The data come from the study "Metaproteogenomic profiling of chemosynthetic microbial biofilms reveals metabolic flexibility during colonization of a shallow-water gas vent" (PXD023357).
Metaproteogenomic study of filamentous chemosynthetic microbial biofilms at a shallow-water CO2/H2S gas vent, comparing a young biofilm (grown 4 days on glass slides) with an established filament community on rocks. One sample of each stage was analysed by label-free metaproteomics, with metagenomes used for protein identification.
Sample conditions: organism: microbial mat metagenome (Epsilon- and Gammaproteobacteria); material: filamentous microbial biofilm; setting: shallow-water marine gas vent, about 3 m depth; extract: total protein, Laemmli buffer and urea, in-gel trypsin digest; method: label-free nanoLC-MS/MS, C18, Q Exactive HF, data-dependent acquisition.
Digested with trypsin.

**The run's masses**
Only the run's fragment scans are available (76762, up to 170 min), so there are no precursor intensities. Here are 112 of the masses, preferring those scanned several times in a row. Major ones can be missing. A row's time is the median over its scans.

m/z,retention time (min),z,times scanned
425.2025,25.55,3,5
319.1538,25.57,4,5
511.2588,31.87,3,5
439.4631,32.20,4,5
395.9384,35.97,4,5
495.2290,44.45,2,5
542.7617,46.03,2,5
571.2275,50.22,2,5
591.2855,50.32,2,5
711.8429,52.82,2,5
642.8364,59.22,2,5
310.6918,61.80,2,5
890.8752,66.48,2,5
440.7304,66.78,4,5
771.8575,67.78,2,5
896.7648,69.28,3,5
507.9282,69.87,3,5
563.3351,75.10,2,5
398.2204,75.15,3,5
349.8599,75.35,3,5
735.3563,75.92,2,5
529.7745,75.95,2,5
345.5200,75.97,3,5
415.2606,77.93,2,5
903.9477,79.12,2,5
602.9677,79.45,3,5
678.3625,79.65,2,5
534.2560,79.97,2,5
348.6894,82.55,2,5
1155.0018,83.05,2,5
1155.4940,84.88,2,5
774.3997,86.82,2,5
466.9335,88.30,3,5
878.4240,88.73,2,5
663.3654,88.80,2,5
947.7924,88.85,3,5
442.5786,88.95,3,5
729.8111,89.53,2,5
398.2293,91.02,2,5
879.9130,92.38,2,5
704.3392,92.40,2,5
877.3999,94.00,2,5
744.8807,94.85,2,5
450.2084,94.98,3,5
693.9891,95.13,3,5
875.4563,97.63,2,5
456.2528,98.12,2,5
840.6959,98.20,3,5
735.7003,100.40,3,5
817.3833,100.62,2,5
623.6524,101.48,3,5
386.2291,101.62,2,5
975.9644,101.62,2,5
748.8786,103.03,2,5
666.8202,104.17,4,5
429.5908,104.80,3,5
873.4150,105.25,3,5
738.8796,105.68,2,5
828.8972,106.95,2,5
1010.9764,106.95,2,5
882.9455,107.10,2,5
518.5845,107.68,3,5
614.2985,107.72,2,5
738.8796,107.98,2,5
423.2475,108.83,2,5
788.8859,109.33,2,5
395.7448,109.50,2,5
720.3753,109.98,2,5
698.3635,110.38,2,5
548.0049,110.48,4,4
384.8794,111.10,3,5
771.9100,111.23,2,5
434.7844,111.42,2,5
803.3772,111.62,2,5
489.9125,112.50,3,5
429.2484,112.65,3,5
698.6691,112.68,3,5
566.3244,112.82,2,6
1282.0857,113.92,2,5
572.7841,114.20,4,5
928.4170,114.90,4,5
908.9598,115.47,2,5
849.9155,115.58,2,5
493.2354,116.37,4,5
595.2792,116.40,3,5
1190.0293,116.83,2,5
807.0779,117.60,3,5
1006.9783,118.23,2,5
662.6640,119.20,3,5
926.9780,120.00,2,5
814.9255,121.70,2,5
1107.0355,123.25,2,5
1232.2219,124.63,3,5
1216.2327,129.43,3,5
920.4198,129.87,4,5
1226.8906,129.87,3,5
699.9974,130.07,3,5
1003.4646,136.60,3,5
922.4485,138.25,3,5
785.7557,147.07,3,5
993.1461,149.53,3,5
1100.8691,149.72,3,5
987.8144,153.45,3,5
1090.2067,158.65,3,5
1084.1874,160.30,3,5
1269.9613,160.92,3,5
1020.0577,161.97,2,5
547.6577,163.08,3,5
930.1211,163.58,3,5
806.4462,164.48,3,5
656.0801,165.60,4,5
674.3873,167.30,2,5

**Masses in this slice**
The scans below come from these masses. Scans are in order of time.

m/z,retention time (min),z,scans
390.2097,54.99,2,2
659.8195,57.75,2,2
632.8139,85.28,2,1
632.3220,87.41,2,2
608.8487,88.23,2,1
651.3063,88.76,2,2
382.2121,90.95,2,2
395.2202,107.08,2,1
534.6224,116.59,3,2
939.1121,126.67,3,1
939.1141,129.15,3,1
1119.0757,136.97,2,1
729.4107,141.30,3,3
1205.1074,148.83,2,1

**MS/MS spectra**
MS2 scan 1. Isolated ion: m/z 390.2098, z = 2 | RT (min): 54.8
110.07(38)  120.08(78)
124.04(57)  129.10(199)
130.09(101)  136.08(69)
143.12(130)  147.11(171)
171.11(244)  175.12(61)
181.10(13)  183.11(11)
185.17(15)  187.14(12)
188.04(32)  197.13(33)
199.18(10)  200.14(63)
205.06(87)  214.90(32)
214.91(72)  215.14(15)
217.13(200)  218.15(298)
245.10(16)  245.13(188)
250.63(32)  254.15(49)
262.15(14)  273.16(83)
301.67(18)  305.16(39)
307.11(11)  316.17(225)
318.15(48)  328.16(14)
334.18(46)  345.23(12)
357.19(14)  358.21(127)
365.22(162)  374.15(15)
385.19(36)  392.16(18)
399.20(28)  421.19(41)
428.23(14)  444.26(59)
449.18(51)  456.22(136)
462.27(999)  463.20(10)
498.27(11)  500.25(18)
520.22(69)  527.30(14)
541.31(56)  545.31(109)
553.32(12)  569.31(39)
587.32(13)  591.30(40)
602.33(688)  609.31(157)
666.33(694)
Peak labels: y1 = 147.11 | y2 = 218.15 | y3 = 365.22 | y4 = 462.27 | y5 = 609.31 | y5++ = 305.16 | y6 = 666.33 | b2 = 171.11 | b3 = 318.15 | y1-H2O = 129.10 | y1-NH3 = 130.09 | y2-H2O = 200.14 | y4-H2O = 444.26 | y5-CH4SO = 545.31 | y5-CH4SO++ = 273.16 | y6-CH4SO = 602.33 | b3-CH4SO = 254.15 | b5-CH4SO = 498.27 | b6-CH4SO = 569.31 | a2 = 143.12 | precursor-CH4SO++ = 358.21 | GM[Oxidation] internal = 205.06 | PF-CO internal = 217.13 | M[Oxidation]P internal = 245.10 | PF internal = 245.13 | PFA internal = 316.17 | M[Oxidation]PF internal = 392.16 | GM[Oxidation]PF internal = 449.18 | Imm-F = 120.08
Putative IDs:
1) LGM[Oxidation]PFAK [high]

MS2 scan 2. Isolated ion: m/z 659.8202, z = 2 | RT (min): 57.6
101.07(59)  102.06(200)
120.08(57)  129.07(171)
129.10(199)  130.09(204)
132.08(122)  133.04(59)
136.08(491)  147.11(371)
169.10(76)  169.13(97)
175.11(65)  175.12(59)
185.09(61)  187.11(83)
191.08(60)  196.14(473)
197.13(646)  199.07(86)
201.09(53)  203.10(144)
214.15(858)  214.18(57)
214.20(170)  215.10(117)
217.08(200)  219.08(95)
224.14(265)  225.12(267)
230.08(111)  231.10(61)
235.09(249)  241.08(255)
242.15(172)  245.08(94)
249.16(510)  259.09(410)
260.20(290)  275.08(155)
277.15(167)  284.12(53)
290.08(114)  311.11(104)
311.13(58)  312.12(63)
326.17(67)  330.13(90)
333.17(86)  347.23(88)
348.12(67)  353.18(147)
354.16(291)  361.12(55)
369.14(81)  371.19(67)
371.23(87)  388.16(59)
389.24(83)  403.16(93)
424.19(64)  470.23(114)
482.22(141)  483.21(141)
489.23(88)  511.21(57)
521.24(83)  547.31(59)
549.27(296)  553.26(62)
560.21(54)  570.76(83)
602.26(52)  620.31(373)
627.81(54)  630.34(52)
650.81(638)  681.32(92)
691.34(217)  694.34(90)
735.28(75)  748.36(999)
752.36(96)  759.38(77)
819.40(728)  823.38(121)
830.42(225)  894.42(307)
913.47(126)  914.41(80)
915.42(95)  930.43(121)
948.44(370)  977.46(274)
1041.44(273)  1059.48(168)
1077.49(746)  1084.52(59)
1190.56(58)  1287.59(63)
Peak labels: y1 = 147.11 | y2 = 260.20 | y3 = 389.24 | y4 = 549.27 | y5 = 620.31 | y6 = 691.34 | y7 = 748.36 | y8 = 819.40 | y9 = 948.44 | y10 = 1077.49 | y11 = 1190.56 | b2 = 242.15 | b3 = 371.19 | y1-H2O = 129.10 | y1-NH3 = 130.09 | y3-H2O = 371.23 | y9-H2O = 930.43 | y10-H2O = 1059.48 | b2-H2O = 224.14 | b2-NH3 = 225.12 | b3-H2O = 353.18 | b3-NH3 = 354.16 | b4-H2O = 482.22 | b4-NH3 = 483.21 | b5-H2O = 553.26 | b7-H2O = 681.32 | b8-H2O = 752.36 | a1 = 101.07 | a2 = 214.15 | precursor-H2O++ = 650.81 | AG internal = 129.07 | EA internal = 201.09 | EE-CO internal = 231.10 | EE-H2O internal = 241.08 | EE internal = 259.09 | C[Carbamidomethyl]E internal = 290.08 | EEA-H2O internal = 312.12 | EEA internal = 330.13 | AC[Carbamidomethyl]E internal = 361.12 | C[Carbamidomethyl]EL internal = 403.16 | Imm-E = 102.06 | Imm-C(cam) = 133.04
Putative IDs:
1) QIEEAGAAC[Carbamidomethyl]ELK [very high]

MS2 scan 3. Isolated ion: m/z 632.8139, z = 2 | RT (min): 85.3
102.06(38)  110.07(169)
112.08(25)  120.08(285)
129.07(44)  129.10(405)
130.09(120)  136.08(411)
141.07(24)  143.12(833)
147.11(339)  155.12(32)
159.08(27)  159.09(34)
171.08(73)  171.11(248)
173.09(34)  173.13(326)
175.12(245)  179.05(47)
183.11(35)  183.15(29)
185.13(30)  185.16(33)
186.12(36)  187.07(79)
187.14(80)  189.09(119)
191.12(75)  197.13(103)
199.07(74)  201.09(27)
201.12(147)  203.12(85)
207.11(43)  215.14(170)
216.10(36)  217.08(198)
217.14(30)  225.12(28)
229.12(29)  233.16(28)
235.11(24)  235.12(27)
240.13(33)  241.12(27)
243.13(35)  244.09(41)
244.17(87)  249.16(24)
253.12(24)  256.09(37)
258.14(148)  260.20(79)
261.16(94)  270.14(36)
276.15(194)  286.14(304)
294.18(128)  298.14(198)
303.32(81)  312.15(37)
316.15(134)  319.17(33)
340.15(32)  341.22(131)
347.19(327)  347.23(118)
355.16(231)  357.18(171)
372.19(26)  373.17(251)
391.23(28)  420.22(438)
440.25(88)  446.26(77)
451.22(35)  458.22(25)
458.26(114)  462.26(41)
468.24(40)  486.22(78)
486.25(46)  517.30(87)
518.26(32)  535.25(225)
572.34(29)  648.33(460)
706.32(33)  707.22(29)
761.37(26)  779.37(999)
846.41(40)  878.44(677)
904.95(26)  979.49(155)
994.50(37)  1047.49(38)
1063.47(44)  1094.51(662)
Peak labels: y1 = 175.12 | y3 = 319.17 | y4 = 420.22 | y5 = 535.25 | y6 = 648.33 | y7 = 779.37 | y8 = 878.44 | y9 = 979.49 | y10 = 1094.51 | b2 = 171.11 | b3 = 286.14 | b5 = 486.25 | b5-H2O = 468.24 | a2 = 143.12 | a3 = 258.14 | a5 = 458.26 | TG-H2O internal = 141.07 | TG internal = 159.08 | TV-CO internal = 173.13 | TV-H2O internal = 183.11 | N[Deamidated]T-CO internal = 189.09 | N[Deamidated]T-H2O internal = 199.07 | TV internal = 201.12 | N[Deamidated]T internal = 217.08 | IN[Deamidated] internal = 229.12 | N[Deamidated]TV-H2O internal = 298.14 | N[Deamidated]TV internal = 316.15
Putative IDs:
1) GIN[Deamidated]TVMLDTGSR [very high]

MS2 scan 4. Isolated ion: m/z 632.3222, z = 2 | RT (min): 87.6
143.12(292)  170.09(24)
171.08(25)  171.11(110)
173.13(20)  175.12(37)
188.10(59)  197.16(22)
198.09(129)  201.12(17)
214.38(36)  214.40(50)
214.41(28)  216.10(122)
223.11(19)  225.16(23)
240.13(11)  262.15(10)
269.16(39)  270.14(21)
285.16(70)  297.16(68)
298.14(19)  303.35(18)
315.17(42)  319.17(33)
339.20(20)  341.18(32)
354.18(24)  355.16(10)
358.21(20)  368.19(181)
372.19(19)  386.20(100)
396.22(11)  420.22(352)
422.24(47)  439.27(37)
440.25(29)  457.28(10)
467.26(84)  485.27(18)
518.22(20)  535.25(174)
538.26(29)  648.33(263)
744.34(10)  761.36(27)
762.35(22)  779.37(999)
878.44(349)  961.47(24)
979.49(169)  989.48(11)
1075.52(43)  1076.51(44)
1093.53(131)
Relative to scan 3, this peptide measures about 0.98 Da lighter. The peaks in common include that scan's y1, y3, y4, y5, y6, y7, y8 and y9. Moved by the same mass: that scan's b3 to 285.16, b5 to 485.27, y10 to 1093.53.
Peak labels: y1 = 175.12 | y2 = 262.15 | y3 = 319.17 | y4 = 420.22 | y5 = 535.25 | y6 = 648.33 | y7 = 779.37 | y8 = 878.44 | y9 = 979.49 | y10 = 1093.53 | b2 = 171.11 | b3 = 285.16 | b4 = 386.20 | b5 = 485.27 | y5-NH3 = 518.22 | y7-H2O = 761.36 | y7-NH3 = 762.35 | y9-H2O = 961.47 | y10-H2O = 1075.52 | y10-NH3 = 1076.51 | y10-H2O++ = 538.26 | b4-H2O = 368.19 | b5-H2O = 467.26 | a2 = 143.12 | a4 = 358.21 | a5 = 457.28 | TV-CO internal = 173.13 | NT-CO internal = 188.10 | NT-H2O internal = 198.09 | TV internal = 201.12 | NT internal = 216.10 | NTV-H2O internal = 297.16 | NTV internal = 315.17
Putative IDs:
1) GINTVMLDTGSR [very high]

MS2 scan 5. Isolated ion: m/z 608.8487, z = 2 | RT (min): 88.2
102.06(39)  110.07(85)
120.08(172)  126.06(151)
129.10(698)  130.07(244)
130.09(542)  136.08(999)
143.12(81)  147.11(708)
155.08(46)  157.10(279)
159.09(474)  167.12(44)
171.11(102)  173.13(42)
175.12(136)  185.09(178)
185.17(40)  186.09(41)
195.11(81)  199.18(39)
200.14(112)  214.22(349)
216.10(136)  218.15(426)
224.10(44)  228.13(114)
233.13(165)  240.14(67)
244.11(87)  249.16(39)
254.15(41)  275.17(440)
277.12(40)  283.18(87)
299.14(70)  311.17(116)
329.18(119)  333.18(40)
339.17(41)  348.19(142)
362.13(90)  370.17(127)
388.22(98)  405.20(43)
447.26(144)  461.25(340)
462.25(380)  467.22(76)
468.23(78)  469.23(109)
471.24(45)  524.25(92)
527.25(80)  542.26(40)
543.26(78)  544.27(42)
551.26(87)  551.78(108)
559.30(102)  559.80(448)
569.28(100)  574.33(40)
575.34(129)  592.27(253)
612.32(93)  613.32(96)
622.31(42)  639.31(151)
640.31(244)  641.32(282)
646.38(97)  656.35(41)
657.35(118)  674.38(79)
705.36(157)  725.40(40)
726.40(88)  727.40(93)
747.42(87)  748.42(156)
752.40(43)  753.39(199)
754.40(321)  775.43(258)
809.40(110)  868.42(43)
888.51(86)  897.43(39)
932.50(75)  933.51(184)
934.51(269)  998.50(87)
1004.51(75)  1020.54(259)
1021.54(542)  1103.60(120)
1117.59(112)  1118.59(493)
Peak labels: y1 = 147.11 | y3 = 348.19 | y4 = 447.26 | y6 = 674.38 | y7 = 775.43 | y7++ = 388.22 | y8 = 888.51 | y11 = 1103.60 | b2 = 171.11 | b3 = 228.13 | b4 = 329.18 | y1-H2O = 129.10 | y1-NH3 = 130.09 | b4-H2O = 311.17 | a2 = 143.12 | a3 = 200.14
Putative IDs:
1) IGGTITNIVNSK [very high]

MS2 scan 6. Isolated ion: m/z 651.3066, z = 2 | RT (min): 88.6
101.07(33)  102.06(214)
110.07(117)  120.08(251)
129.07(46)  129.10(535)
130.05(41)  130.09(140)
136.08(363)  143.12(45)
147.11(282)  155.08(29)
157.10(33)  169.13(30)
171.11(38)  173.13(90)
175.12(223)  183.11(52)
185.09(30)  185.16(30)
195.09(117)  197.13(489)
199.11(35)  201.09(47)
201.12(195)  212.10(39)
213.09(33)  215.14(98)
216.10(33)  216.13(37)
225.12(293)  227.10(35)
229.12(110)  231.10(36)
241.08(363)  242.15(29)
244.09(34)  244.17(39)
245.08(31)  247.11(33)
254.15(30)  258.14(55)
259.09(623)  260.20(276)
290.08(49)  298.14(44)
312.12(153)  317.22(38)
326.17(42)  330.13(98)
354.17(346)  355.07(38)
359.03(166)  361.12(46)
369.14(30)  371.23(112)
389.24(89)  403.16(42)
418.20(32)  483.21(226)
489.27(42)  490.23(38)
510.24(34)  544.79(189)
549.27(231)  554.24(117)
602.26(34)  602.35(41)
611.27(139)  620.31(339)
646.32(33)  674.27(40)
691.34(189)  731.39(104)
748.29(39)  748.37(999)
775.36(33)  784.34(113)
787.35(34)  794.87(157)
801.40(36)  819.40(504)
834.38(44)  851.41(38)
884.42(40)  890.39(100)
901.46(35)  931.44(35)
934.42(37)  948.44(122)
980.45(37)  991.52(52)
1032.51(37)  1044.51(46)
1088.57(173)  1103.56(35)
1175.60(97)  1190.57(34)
Relative to scan 2, the neutral mass is about 17.03 Da lighter. Shared peaks include that scan's y3, y4, y5, y6, y7, y8, y9 and y11. Shifted by that mass: that scan's b2 to 225.12, b3 to 354.17.
Peak labels: y1 = 147.11 | y2 = 260.20 | y3 = 389.24 | y4 = 549.27 | y5 = 620.31 | y6 = 691.34 | y7 = 748.37 | y8 = 819.40 | y9 = 948.44 | y11 = 1190.57 | b2 = 225.12 | b3 = 354.17 | b4 = 483.21 | b5 = 554.24 | b6 = 611.27 | y1-H2O = 129.10 | y1-NH3 = 130.09 | y3-H2O = 371.23 | y8-H2O = 801.40 | a2 = 197.13 | a3 = 326.17 | AG internal = 129.07 | EA internal = 201.09 | EE-CO internal = 231.10 | EE-H2O internal = 241.08 | EE internal = 259.09 | C[Carbamidomethyl]E internal = 290.08 | EEA-H2O internal = 312.12 | EEA internal = 330.13 | AC[Carbamidomethyl]E internal = 361.12 | C[Carbamidomethyl]EL internal = 403.16 | Imm-Q = 101.07 | Imm-E = 102.06
Putative IDs:
1) [Gln->pyro-Glu]-QIEEAGAAC[Carbamidomethyl]ELK [very high]

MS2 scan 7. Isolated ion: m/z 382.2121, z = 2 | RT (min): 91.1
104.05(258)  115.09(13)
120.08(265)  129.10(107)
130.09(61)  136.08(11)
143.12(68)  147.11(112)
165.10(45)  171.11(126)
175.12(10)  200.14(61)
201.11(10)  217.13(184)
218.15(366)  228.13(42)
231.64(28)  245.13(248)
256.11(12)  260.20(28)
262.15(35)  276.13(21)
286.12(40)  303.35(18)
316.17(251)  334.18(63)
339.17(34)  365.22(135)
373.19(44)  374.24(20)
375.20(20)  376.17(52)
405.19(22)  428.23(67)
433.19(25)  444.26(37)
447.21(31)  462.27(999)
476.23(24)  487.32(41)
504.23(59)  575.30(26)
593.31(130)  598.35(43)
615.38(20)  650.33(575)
Relative to scan 1, the neutral mass is about 16.00 Da lighter. The peaks in common include that scan's b2, y1, y2, y3 and y4. Moved by the same mass: that scan's y5 to 593.31, y6 to 650.33.
Peak labels: y1 = 147.11 | y2 = 218.15 | y3 = 365.22 | y4 = 462.27 | y4++ = 231.64 | y5 = 593.31 | y6 = 650.33 | b2 = 171.11 | y1-H2O = 129.10 | y1-NH3 = 130.09 | y2-H2O = 200.14 | y4-H2O = 444.26 | a2 = 143.12 | PF-CO internal = 217.13 | PF internal = 245.13 | GMP internal = 286.12 | PFA internal = 316.17 | MPF internal = 376.17 | GMPF internal = 433.19 | MPFA internal = 447.21 | Imm-M = 104.05 | Imm-F = 120.08
Putative IDs:
1) LGMPFAK [high]

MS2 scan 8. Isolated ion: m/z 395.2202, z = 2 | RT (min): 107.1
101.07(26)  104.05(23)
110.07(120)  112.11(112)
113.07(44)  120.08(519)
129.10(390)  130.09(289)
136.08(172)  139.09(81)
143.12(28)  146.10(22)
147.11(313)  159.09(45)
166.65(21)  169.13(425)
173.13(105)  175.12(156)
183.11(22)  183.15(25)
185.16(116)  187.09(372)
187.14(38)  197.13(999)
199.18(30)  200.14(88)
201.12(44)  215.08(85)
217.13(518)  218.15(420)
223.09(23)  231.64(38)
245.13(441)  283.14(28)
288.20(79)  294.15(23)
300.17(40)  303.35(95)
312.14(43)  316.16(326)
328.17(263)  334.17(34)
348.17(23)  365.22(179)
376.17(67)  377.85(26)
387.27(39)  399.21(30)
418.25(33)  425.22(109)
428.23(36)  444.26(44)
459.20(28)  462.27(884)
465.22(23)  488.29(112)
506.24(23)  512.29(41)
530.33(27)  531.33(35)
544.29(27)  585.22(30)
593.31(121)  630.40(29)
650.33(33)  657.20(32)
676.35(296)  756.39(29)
Relative to scan 7, the neutral mass is about 26.02 Da heavier. The peaks in common include scan 7's y1, y2, y3, y4, y4++, y5 and y6. Moved by the same mass: that scan's b2 to 197.13.
Peak labels: y1 = 147.11 | y2 = 218.15 | y3 = 365.22 | y4 = 462.27 | y4++ = 231.64 | y5 = 593.31 | y6 = 650.33 | b2 = 197.13 | b3 = 328.17 | b4 = 425.22 | y1-H2O = 129.10 | y1-NH3 = 130.09 | y2-H2O = 200.14 | y2-NH3 = 201.12 | y4-H2O = 444.26 | a1 = 112.11 | a2 = 169.13 | a3 = 300.17 | PF-CO internal = 217.13 | PF internal = 245.13 | PFA internal = 316.16 | MPF internal = 376.17 | Imm-M = 104.05 | Imm-F = 120.08
Putative IDs:
1) [Delta:H(2)C(2)]-LGMPFAK [high]

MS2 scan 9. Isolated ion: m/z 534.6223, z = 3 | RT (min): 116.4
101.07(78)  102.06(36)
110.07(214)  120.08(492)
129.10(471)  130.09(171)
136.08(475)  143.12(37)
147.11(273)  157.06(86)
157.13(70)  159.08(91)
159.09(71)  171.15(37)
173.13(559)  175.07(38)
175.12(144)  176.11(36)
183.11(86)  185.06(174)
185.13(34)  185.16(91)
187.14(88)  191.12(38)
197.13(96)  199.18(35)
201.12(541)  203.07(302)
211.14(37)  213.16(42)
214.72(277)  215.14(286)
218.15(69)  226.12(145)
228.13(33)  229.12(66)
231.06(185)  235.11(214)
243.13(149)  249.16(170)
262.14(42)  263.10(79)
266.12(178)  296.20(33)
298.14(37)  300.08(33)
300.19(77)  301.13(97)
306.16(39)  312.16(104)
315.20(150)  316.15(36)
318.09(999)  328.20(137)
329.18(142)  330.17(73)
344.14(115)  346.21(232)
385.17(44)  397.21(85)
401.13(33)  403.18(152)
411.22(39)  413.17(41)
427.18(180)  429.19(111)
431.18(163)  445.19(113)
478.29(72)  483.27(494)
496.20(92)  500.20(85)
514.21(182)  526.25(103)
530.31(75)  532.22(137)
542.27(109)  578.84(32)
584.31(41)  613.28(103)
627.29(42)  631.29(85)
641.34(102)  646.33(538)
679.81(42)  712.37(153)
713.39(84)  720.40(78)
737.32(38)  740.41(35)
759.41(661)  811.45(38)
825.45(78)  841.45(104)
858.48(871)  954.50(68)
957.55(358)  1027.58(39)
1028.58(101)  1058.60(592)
Peak labels: y1 = 147.11 | y2 = 218.15 | y3 = 346.21 | y4 = 483.27 | y5 = 646.33 | y6 = 759.41 | y7 = 858.48 | y8 = 957.55 | y9 = 1058.60 | b2 = 201.12 | b3 = 316.15 | b4 = 431.18 | y1-H2O = 129.10 | y1-NH3 = 130.09 | y3-H2O = 328.20 | y3-NH3 = 329.18 | y7-NH3 = 841.45 | b2-H2O = 183.11 | b3-H2O = 298.14 | b4-H2O = 413.17 | b5-H2O = 526.25 | b6-H2O = 627.29 | a2 = 173.13 | a4 = 403.18 | SD-CO internal = 175.07 | SD-H2O internal = 185.06 | VL-CO internal = 185.16 | IT-CO internal = 187.14 | IT-H2O internal = 197.13 | SD internal = 203.07 | VL internal = 213.16 | IT internal = 215.14 | DI internal = 229.12 | DD internal = 231.06 | HQ internal = 266.12 | SDD-H2O internal = 300.08 | TVV internal = 300.19 | YH internal = 301.13 | DIT-H2O internal = 312.16 | SDD internal = 318.09 | DIT internal = 330.17 | DDI internal = 344.14 | YHQ internal = 429.19 | DDIT internal = 445.19 | LYHQ internal = 542.27 | Imm-Q = 101.07 | Imm-H = 110.07 | Imm-Y = 136.08
Putative IDs:
1) ISDDITVVLYHQAK [very high]

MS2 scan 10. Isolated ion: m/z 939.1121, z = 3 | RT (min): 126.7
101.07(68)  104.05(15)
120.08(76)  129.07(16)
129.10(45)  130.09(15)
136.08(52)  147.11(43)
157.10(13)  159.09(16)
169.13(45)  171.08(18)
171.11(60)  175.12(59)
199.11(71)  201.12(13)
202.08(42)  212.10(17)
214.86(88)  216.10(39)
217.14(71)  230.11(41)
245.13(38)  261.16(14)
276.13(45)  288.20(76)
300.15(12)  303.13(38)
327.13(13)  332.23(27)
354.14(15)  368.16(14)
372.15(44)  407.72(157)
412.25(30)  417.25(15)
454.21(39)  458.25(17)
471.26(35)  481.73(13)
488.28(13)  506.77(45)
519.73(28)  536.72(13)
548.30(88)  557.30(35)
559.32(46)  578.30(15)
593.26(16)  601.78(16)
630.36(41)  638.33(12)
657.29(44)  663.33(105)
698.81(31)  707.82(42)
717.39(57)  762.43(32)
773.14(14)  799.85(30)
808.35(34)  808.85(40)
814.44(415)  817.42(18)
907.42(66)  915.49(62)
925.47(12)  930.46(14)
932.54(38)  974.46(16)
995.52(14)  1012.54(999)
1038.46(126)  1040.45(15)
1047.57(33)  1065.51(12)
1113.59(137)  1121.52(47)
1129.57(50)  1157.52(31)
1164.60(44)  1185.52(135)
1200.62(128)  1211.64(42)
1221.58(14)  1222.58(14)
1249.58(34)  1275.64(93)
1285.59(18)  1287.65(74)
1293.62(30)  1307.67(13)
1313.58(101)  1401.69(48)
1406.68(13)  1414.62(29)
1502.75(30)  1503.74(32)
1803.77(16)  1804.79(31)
Peak labels: y1 = 175.12 | y2 = 288.20 | y3 = 417.25 | y4 = 488.28 | y5 = 559.32 | y6 = 630.36 | y7 = 717.39 | y8 = 814.44 | y8++ = 407.72 | y9 = 915.49 | y9++ = 458.25 | y11 = 1129.57 | y12 = 1200.62 | y13 = 1287.65 | y14 = 1401.69 | y15 = 1502.75 | b2 = 245.13 | b4 = 548.30 | b5 = 663.33 | b7 = 907.42 | b7++ = 454.21 | b8 = 1038.46 | b8++ = 519.73 | b9 = 1185.52 | b9++ = 593.26 | b10 = 1313.58 | b10++ = 657.29 | b11 = 1414.62 | b11++ = 707.82 | b13++ = 808.35 | y4-NH3 = 471.26 | b8-CH4SO = 974.46 | b9-CH4SO = 1121.52 | b10-CH4SO = 1249.58 | b11-H2O++ = 698.81 | a2 = 217.14 | a9 = 1157.52 | a10 = 1285.59 | TP-CO internal = 171.11 | TP internal = 199.11 | NS internal = 202.08 | QT-H2O internal = 212.10 | TN internal = 216.10 | QT internal = 230.11 | FQ internal = 276.13 | TNS internal = 303.13 | Imm-Q = 101.07 | Imm-M = 104.05 | Imm-F = 120.08 | b13++ 13C = 808.85 | y15 13C = 1503.74
Putative IDs:
1) IMFRDPM[Oxidation]MFQTNSATP[Oxidation]TPSAAAEIR [very high]

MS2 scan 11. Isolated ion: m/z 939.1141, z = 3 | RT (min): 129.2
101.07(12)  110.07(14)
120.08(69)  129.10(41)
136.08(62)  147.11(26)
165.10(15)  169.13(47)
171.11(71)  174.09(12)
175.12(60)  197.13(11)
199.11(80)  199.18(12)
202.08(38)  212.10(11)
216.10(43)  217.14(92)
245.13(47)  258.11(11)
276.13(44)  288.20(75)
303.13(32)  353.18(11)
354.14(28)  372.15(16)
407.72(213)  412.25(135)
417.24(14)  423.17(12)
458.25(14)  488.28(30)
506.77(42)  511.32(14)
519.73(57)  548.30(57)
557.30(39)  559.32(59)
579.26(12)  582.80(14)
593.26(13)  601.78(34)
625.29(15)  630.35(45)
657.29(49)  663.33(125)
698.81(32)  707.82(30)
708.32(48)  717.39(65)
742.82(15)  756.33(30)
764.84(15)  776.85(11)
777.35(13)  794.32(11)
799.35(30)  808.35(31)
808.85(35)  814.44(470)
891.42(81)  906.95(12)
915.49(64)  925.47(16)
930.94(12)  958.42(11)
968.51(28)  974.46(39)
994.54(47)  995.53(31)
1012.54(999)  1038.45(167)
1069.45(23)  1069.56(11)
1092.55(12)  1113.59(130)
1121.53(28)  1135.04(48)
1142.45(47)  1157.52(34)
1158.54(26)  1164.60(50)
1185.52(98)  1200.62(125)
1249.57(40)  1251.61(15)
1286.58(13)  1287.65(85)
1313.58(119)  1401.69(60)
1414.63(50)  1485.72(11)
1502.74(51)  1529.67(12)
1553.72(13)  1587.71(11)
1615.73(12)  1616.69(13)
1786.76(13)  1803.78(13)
Same precursor as scan 10, but 2 min later. A modification may sit on another residue here, which would move the fragments between the two sites. Shared peaks include that scan's y8, y8++, y9, y9++, y12, y13, y14 and y15.
Peak labels: y1 = 175.12 | y2 = 288.20 | y3 = 417.24 | y4 = 488.28 | y5 = 559.32 | y6 = 630.35 | y7 = 717.39 | y8 = 814.44 | y8++ = 407.72 | y9 = 915.49 | y9++ = 458.25 | y12 = 1200.62 | y13 = 1287.65 | y14 = 1401.69 | y15 = 1502.74 | b2 = 245.13 | b4 = 548.30 | b5 = 663.33 | b7 = 891.42 | b8 = 1038.45 | b8++ = 519.73 | b9 = 1185.52 | b9++ = 593.26 | b10 = 1313.58 | b10++ = 657.29 | b11 = 1414.63 | b11++ = 707.82 | b12++ = 764.84 | b13++ = 808.35 | y15-NH3 = 1485.72 | b8-CH4SO = 974.46 | b9-CH4SO = 1121.53 | b10-CH4SO = 1249.57 | b11-H2O++ = 698.81 | b13-H2O++ = 799.35 | a2 = 217.14 | a9 = 1157.52 | TP-CO internal = 171.11 | NS-CO internal = 174.09 | TP internal = 199.11 | NS internal = 202.08 | TN internal = 216.10 | FQ internal = 276.13 | TNS internal = 303.13 | M[Oxidation]FQ internal = 423.17 | Imm-Q = 101.07 | Imm-F = 120.08 | b11++ 13C = 708.32 | b13++ 13C = 808.85
Putative IDs:
1) IMFRDPMM[Oxidation]FQTNSATP[Oxidation]TPSAAAEIR [high]

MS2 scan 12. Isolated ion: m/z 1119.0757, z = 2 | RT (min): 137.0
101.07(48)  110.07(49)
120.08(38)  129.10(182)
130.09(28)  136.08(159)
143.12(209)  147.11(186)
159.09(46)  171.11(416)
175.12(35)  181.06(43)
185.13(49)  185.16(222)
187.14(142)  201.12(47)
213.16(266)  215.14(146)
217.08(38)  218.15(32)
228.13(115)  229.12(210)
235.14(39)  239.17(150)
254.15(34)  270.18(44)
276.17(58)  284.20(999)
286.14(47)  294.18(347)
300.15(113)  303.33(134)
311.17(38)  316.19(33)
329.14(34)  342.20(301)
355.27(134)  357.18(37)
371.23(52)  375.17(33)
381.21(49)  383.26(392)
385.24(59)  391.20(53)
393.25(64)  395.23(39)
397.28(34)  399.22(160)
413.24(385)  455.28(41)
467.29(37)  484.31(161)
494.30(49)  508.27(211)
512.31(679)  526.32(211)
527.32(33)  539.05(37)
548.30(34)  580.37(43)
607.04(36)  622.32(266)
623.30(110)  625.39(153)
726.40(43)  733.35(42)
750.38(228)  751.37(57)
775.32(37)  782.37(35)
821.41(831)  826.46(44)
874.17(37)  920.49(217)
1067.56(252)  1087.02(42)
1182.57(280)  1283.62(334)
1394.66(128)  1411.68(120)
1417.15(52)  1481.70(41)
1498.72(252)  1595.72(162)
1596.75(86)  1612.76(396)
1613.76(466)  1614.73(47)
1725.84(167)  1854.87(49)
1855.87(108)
Peak labels: y1 = 147.11 | y2 = 294.18 | y3 = 393.25 | y4 = 508.27 | y5 = 622.32 | y6 = 750.38 | y7 = 821.41 | y8 = 920.49 | y9 = 1067.56 | y10 = 1182.57 | y11 = 1283.62 | y12 = 1411.68 | y13 = 1498.72 | y14 = 1612.76 | y15 = 1725.84 | y16 = 1854.87 | b2 = 171.11 | b3 = 284.20 | b4 = 383.26 | b5 = 512.31 | b6 = 625.39 | b8 = 826.46 | y1-H2O = 129.10 | y1-NH3 = 130.09 | y2-H2O = 276.17 | y6-NH3 = 733.35 | y12-NH3 = 1394.66 | y14-NH3 = 1595.72 | b5-H2O = 494.30 | a2 = 143.12 | a4 = 355.27 | a5 = 484.31 | VI-CO internal = 185.16 | VE-CO internal = 201.12 | VI internal = 213.16 | TD internal = 217.08 | IN internal = 228.13 | VE internal = 229.12 | NDV internal = 329.14 | IVE internal = 342.20 | EIN internal = 357.18 | IVEI internal = 455.28 | Imm-Q = 101.07 | Imm-F = 120.08 | y14 13C = 1613.76 | y16 13C = 1855.87
Putative IDs:
1) AVIVEINSQTDFVAQNDVFK [very high]

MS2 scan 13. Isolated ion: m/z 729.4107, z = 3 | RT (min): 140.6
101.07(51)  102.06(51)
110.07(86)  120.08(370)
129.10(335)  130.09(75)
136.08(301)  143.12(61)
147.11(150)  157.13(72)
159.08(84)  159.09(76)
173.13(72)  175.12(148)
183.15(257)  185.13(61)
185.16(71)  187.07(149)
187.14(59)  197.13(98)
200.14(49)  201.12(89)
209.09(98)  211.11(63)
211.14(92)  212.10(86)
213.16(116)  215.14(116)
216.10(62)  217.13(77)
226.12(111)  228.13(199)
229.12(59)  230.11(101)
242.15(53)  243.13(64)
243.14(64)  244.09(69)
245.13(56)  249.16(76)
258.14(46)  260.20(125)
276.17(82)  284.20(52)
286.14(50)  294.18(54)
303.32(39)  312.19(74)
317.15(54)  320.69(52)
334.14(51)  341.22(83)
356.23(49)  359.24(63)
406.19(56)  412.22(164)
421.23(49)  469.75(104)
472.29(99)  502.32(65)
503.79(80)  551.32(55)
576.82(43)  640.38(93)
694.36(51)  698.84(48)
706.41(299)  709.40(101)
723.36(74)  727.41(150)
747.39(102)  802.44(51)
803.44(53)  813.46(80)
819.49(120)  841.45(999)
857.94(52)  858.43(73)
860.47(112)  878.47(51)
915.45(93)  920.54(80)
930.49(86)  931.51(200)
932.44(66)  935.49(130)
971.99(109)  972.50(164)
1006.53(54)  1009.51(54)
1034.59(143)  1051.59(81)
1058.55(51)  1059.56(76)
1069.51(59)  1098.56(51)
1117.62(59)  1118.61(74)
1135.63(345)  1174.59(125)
Peak labels: y1 = 147.11 | y2 = 260.20 | y3++ = 187.14 | y4 = 502.32 | y6 = 706.41 | y7 = 819.49 | y8 = 920.54 | y9 = 1034.59 | y10 = 1135.63 | b4 = 472.29 | b6 = 640.38 | b6++ = 320.69 | b7 = 727.41 | b8 = 841.45 | b8++ = 421.23 | b9++ = 469.75 | b10 = 1051.59 | b11++ = 576.82 | y1-H2O = 129.10 | y1-NH3 = 130.09 | y10-H2O = 1117.62 | y10-NH3 = 1118.61 | b4-NH3++ = 228.13 | b5-H2O++ = 276.17 | b7-H2O = 709.40 | b8-H2O++ = 412.22 | a8 = 813.46 | PIT-H2O internal = 294.18 | PIT internal = 312.19 | TNT internal = 317.15 | GFE internal = 334.14 | Imm-E = 102.06 | Imm-F = 120.08
Putative IDs:
1) RITTPASNPITNTIGFEILK [very high]

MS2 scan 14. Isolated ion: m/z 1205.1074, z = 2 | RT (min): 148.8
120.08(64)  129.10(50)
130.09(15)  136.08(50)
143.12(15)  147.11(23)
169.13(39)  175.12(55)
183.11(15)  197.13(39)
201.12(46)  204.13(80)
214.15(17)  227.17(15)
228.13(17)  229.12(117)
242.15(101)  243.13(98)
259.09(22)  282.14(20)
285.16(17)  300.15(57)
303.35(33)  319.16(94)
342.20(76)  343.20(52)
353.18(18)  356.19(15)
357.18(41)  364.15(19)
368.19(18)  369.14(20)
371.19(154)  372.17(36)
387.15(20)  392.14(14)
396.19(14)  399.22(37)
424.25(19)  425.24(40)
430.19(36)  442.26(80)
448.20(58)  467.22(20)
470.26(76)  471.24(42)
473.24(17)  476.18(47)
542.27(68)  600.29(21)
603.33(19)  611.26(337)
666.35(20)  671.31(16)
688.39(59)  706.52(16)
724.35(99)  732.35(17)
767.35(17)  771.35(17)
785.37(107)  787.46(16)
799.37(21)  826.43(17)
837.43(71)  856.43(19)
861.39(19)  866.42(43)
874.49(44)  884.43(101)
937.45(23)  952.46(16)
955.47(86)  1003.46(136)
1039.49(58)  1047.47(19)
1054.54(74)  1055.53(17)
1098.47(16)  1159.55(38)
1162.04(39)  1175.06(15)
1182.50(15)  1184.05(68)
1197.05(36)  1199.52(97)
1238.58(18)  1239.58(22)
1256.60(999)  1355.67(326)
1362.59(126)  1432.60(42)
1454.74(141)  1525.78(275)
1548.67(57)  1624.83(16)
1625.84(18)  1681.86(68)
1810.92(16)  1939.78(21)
Peak labels: none
Putative IDs: unknown

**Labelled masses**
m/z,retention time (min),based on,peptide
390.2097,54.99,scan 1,LGM[Oxidation]PFAK
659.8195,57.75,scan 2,QIEEAGAAC[Carbamidomethyl]ELK
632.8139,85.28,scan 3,GIN[Deamidated]TVMLDTGSR
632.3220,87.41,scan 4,GINTVMLDTGSR
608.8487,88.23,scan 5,IGGTITNIVNSK
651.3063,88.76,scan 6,[Gln->pyro-Glu]-QIEEAGAAC[Carbamidomethyl]ELK
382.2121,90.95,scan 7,LGMPFAK
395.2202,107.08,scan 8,[Delta:H(2)C(2)]-LGMPFAK
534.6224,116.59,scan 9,ISDDITVVLYHQAK
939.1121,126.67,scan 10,IMFRDPM[Oxidation]MFQTNSATP[Oxidation]TPSAAAEIR
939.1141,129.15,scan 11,IMFRDPMM[Oxidation]FQTNSATP[Oxidation]TPSAAAEIR
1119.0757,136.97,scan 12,AVIVEINSQTDFVAQNDVFK
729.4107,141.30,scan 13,RITTPASNPITNTIGFEILK
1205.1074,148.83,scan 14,no label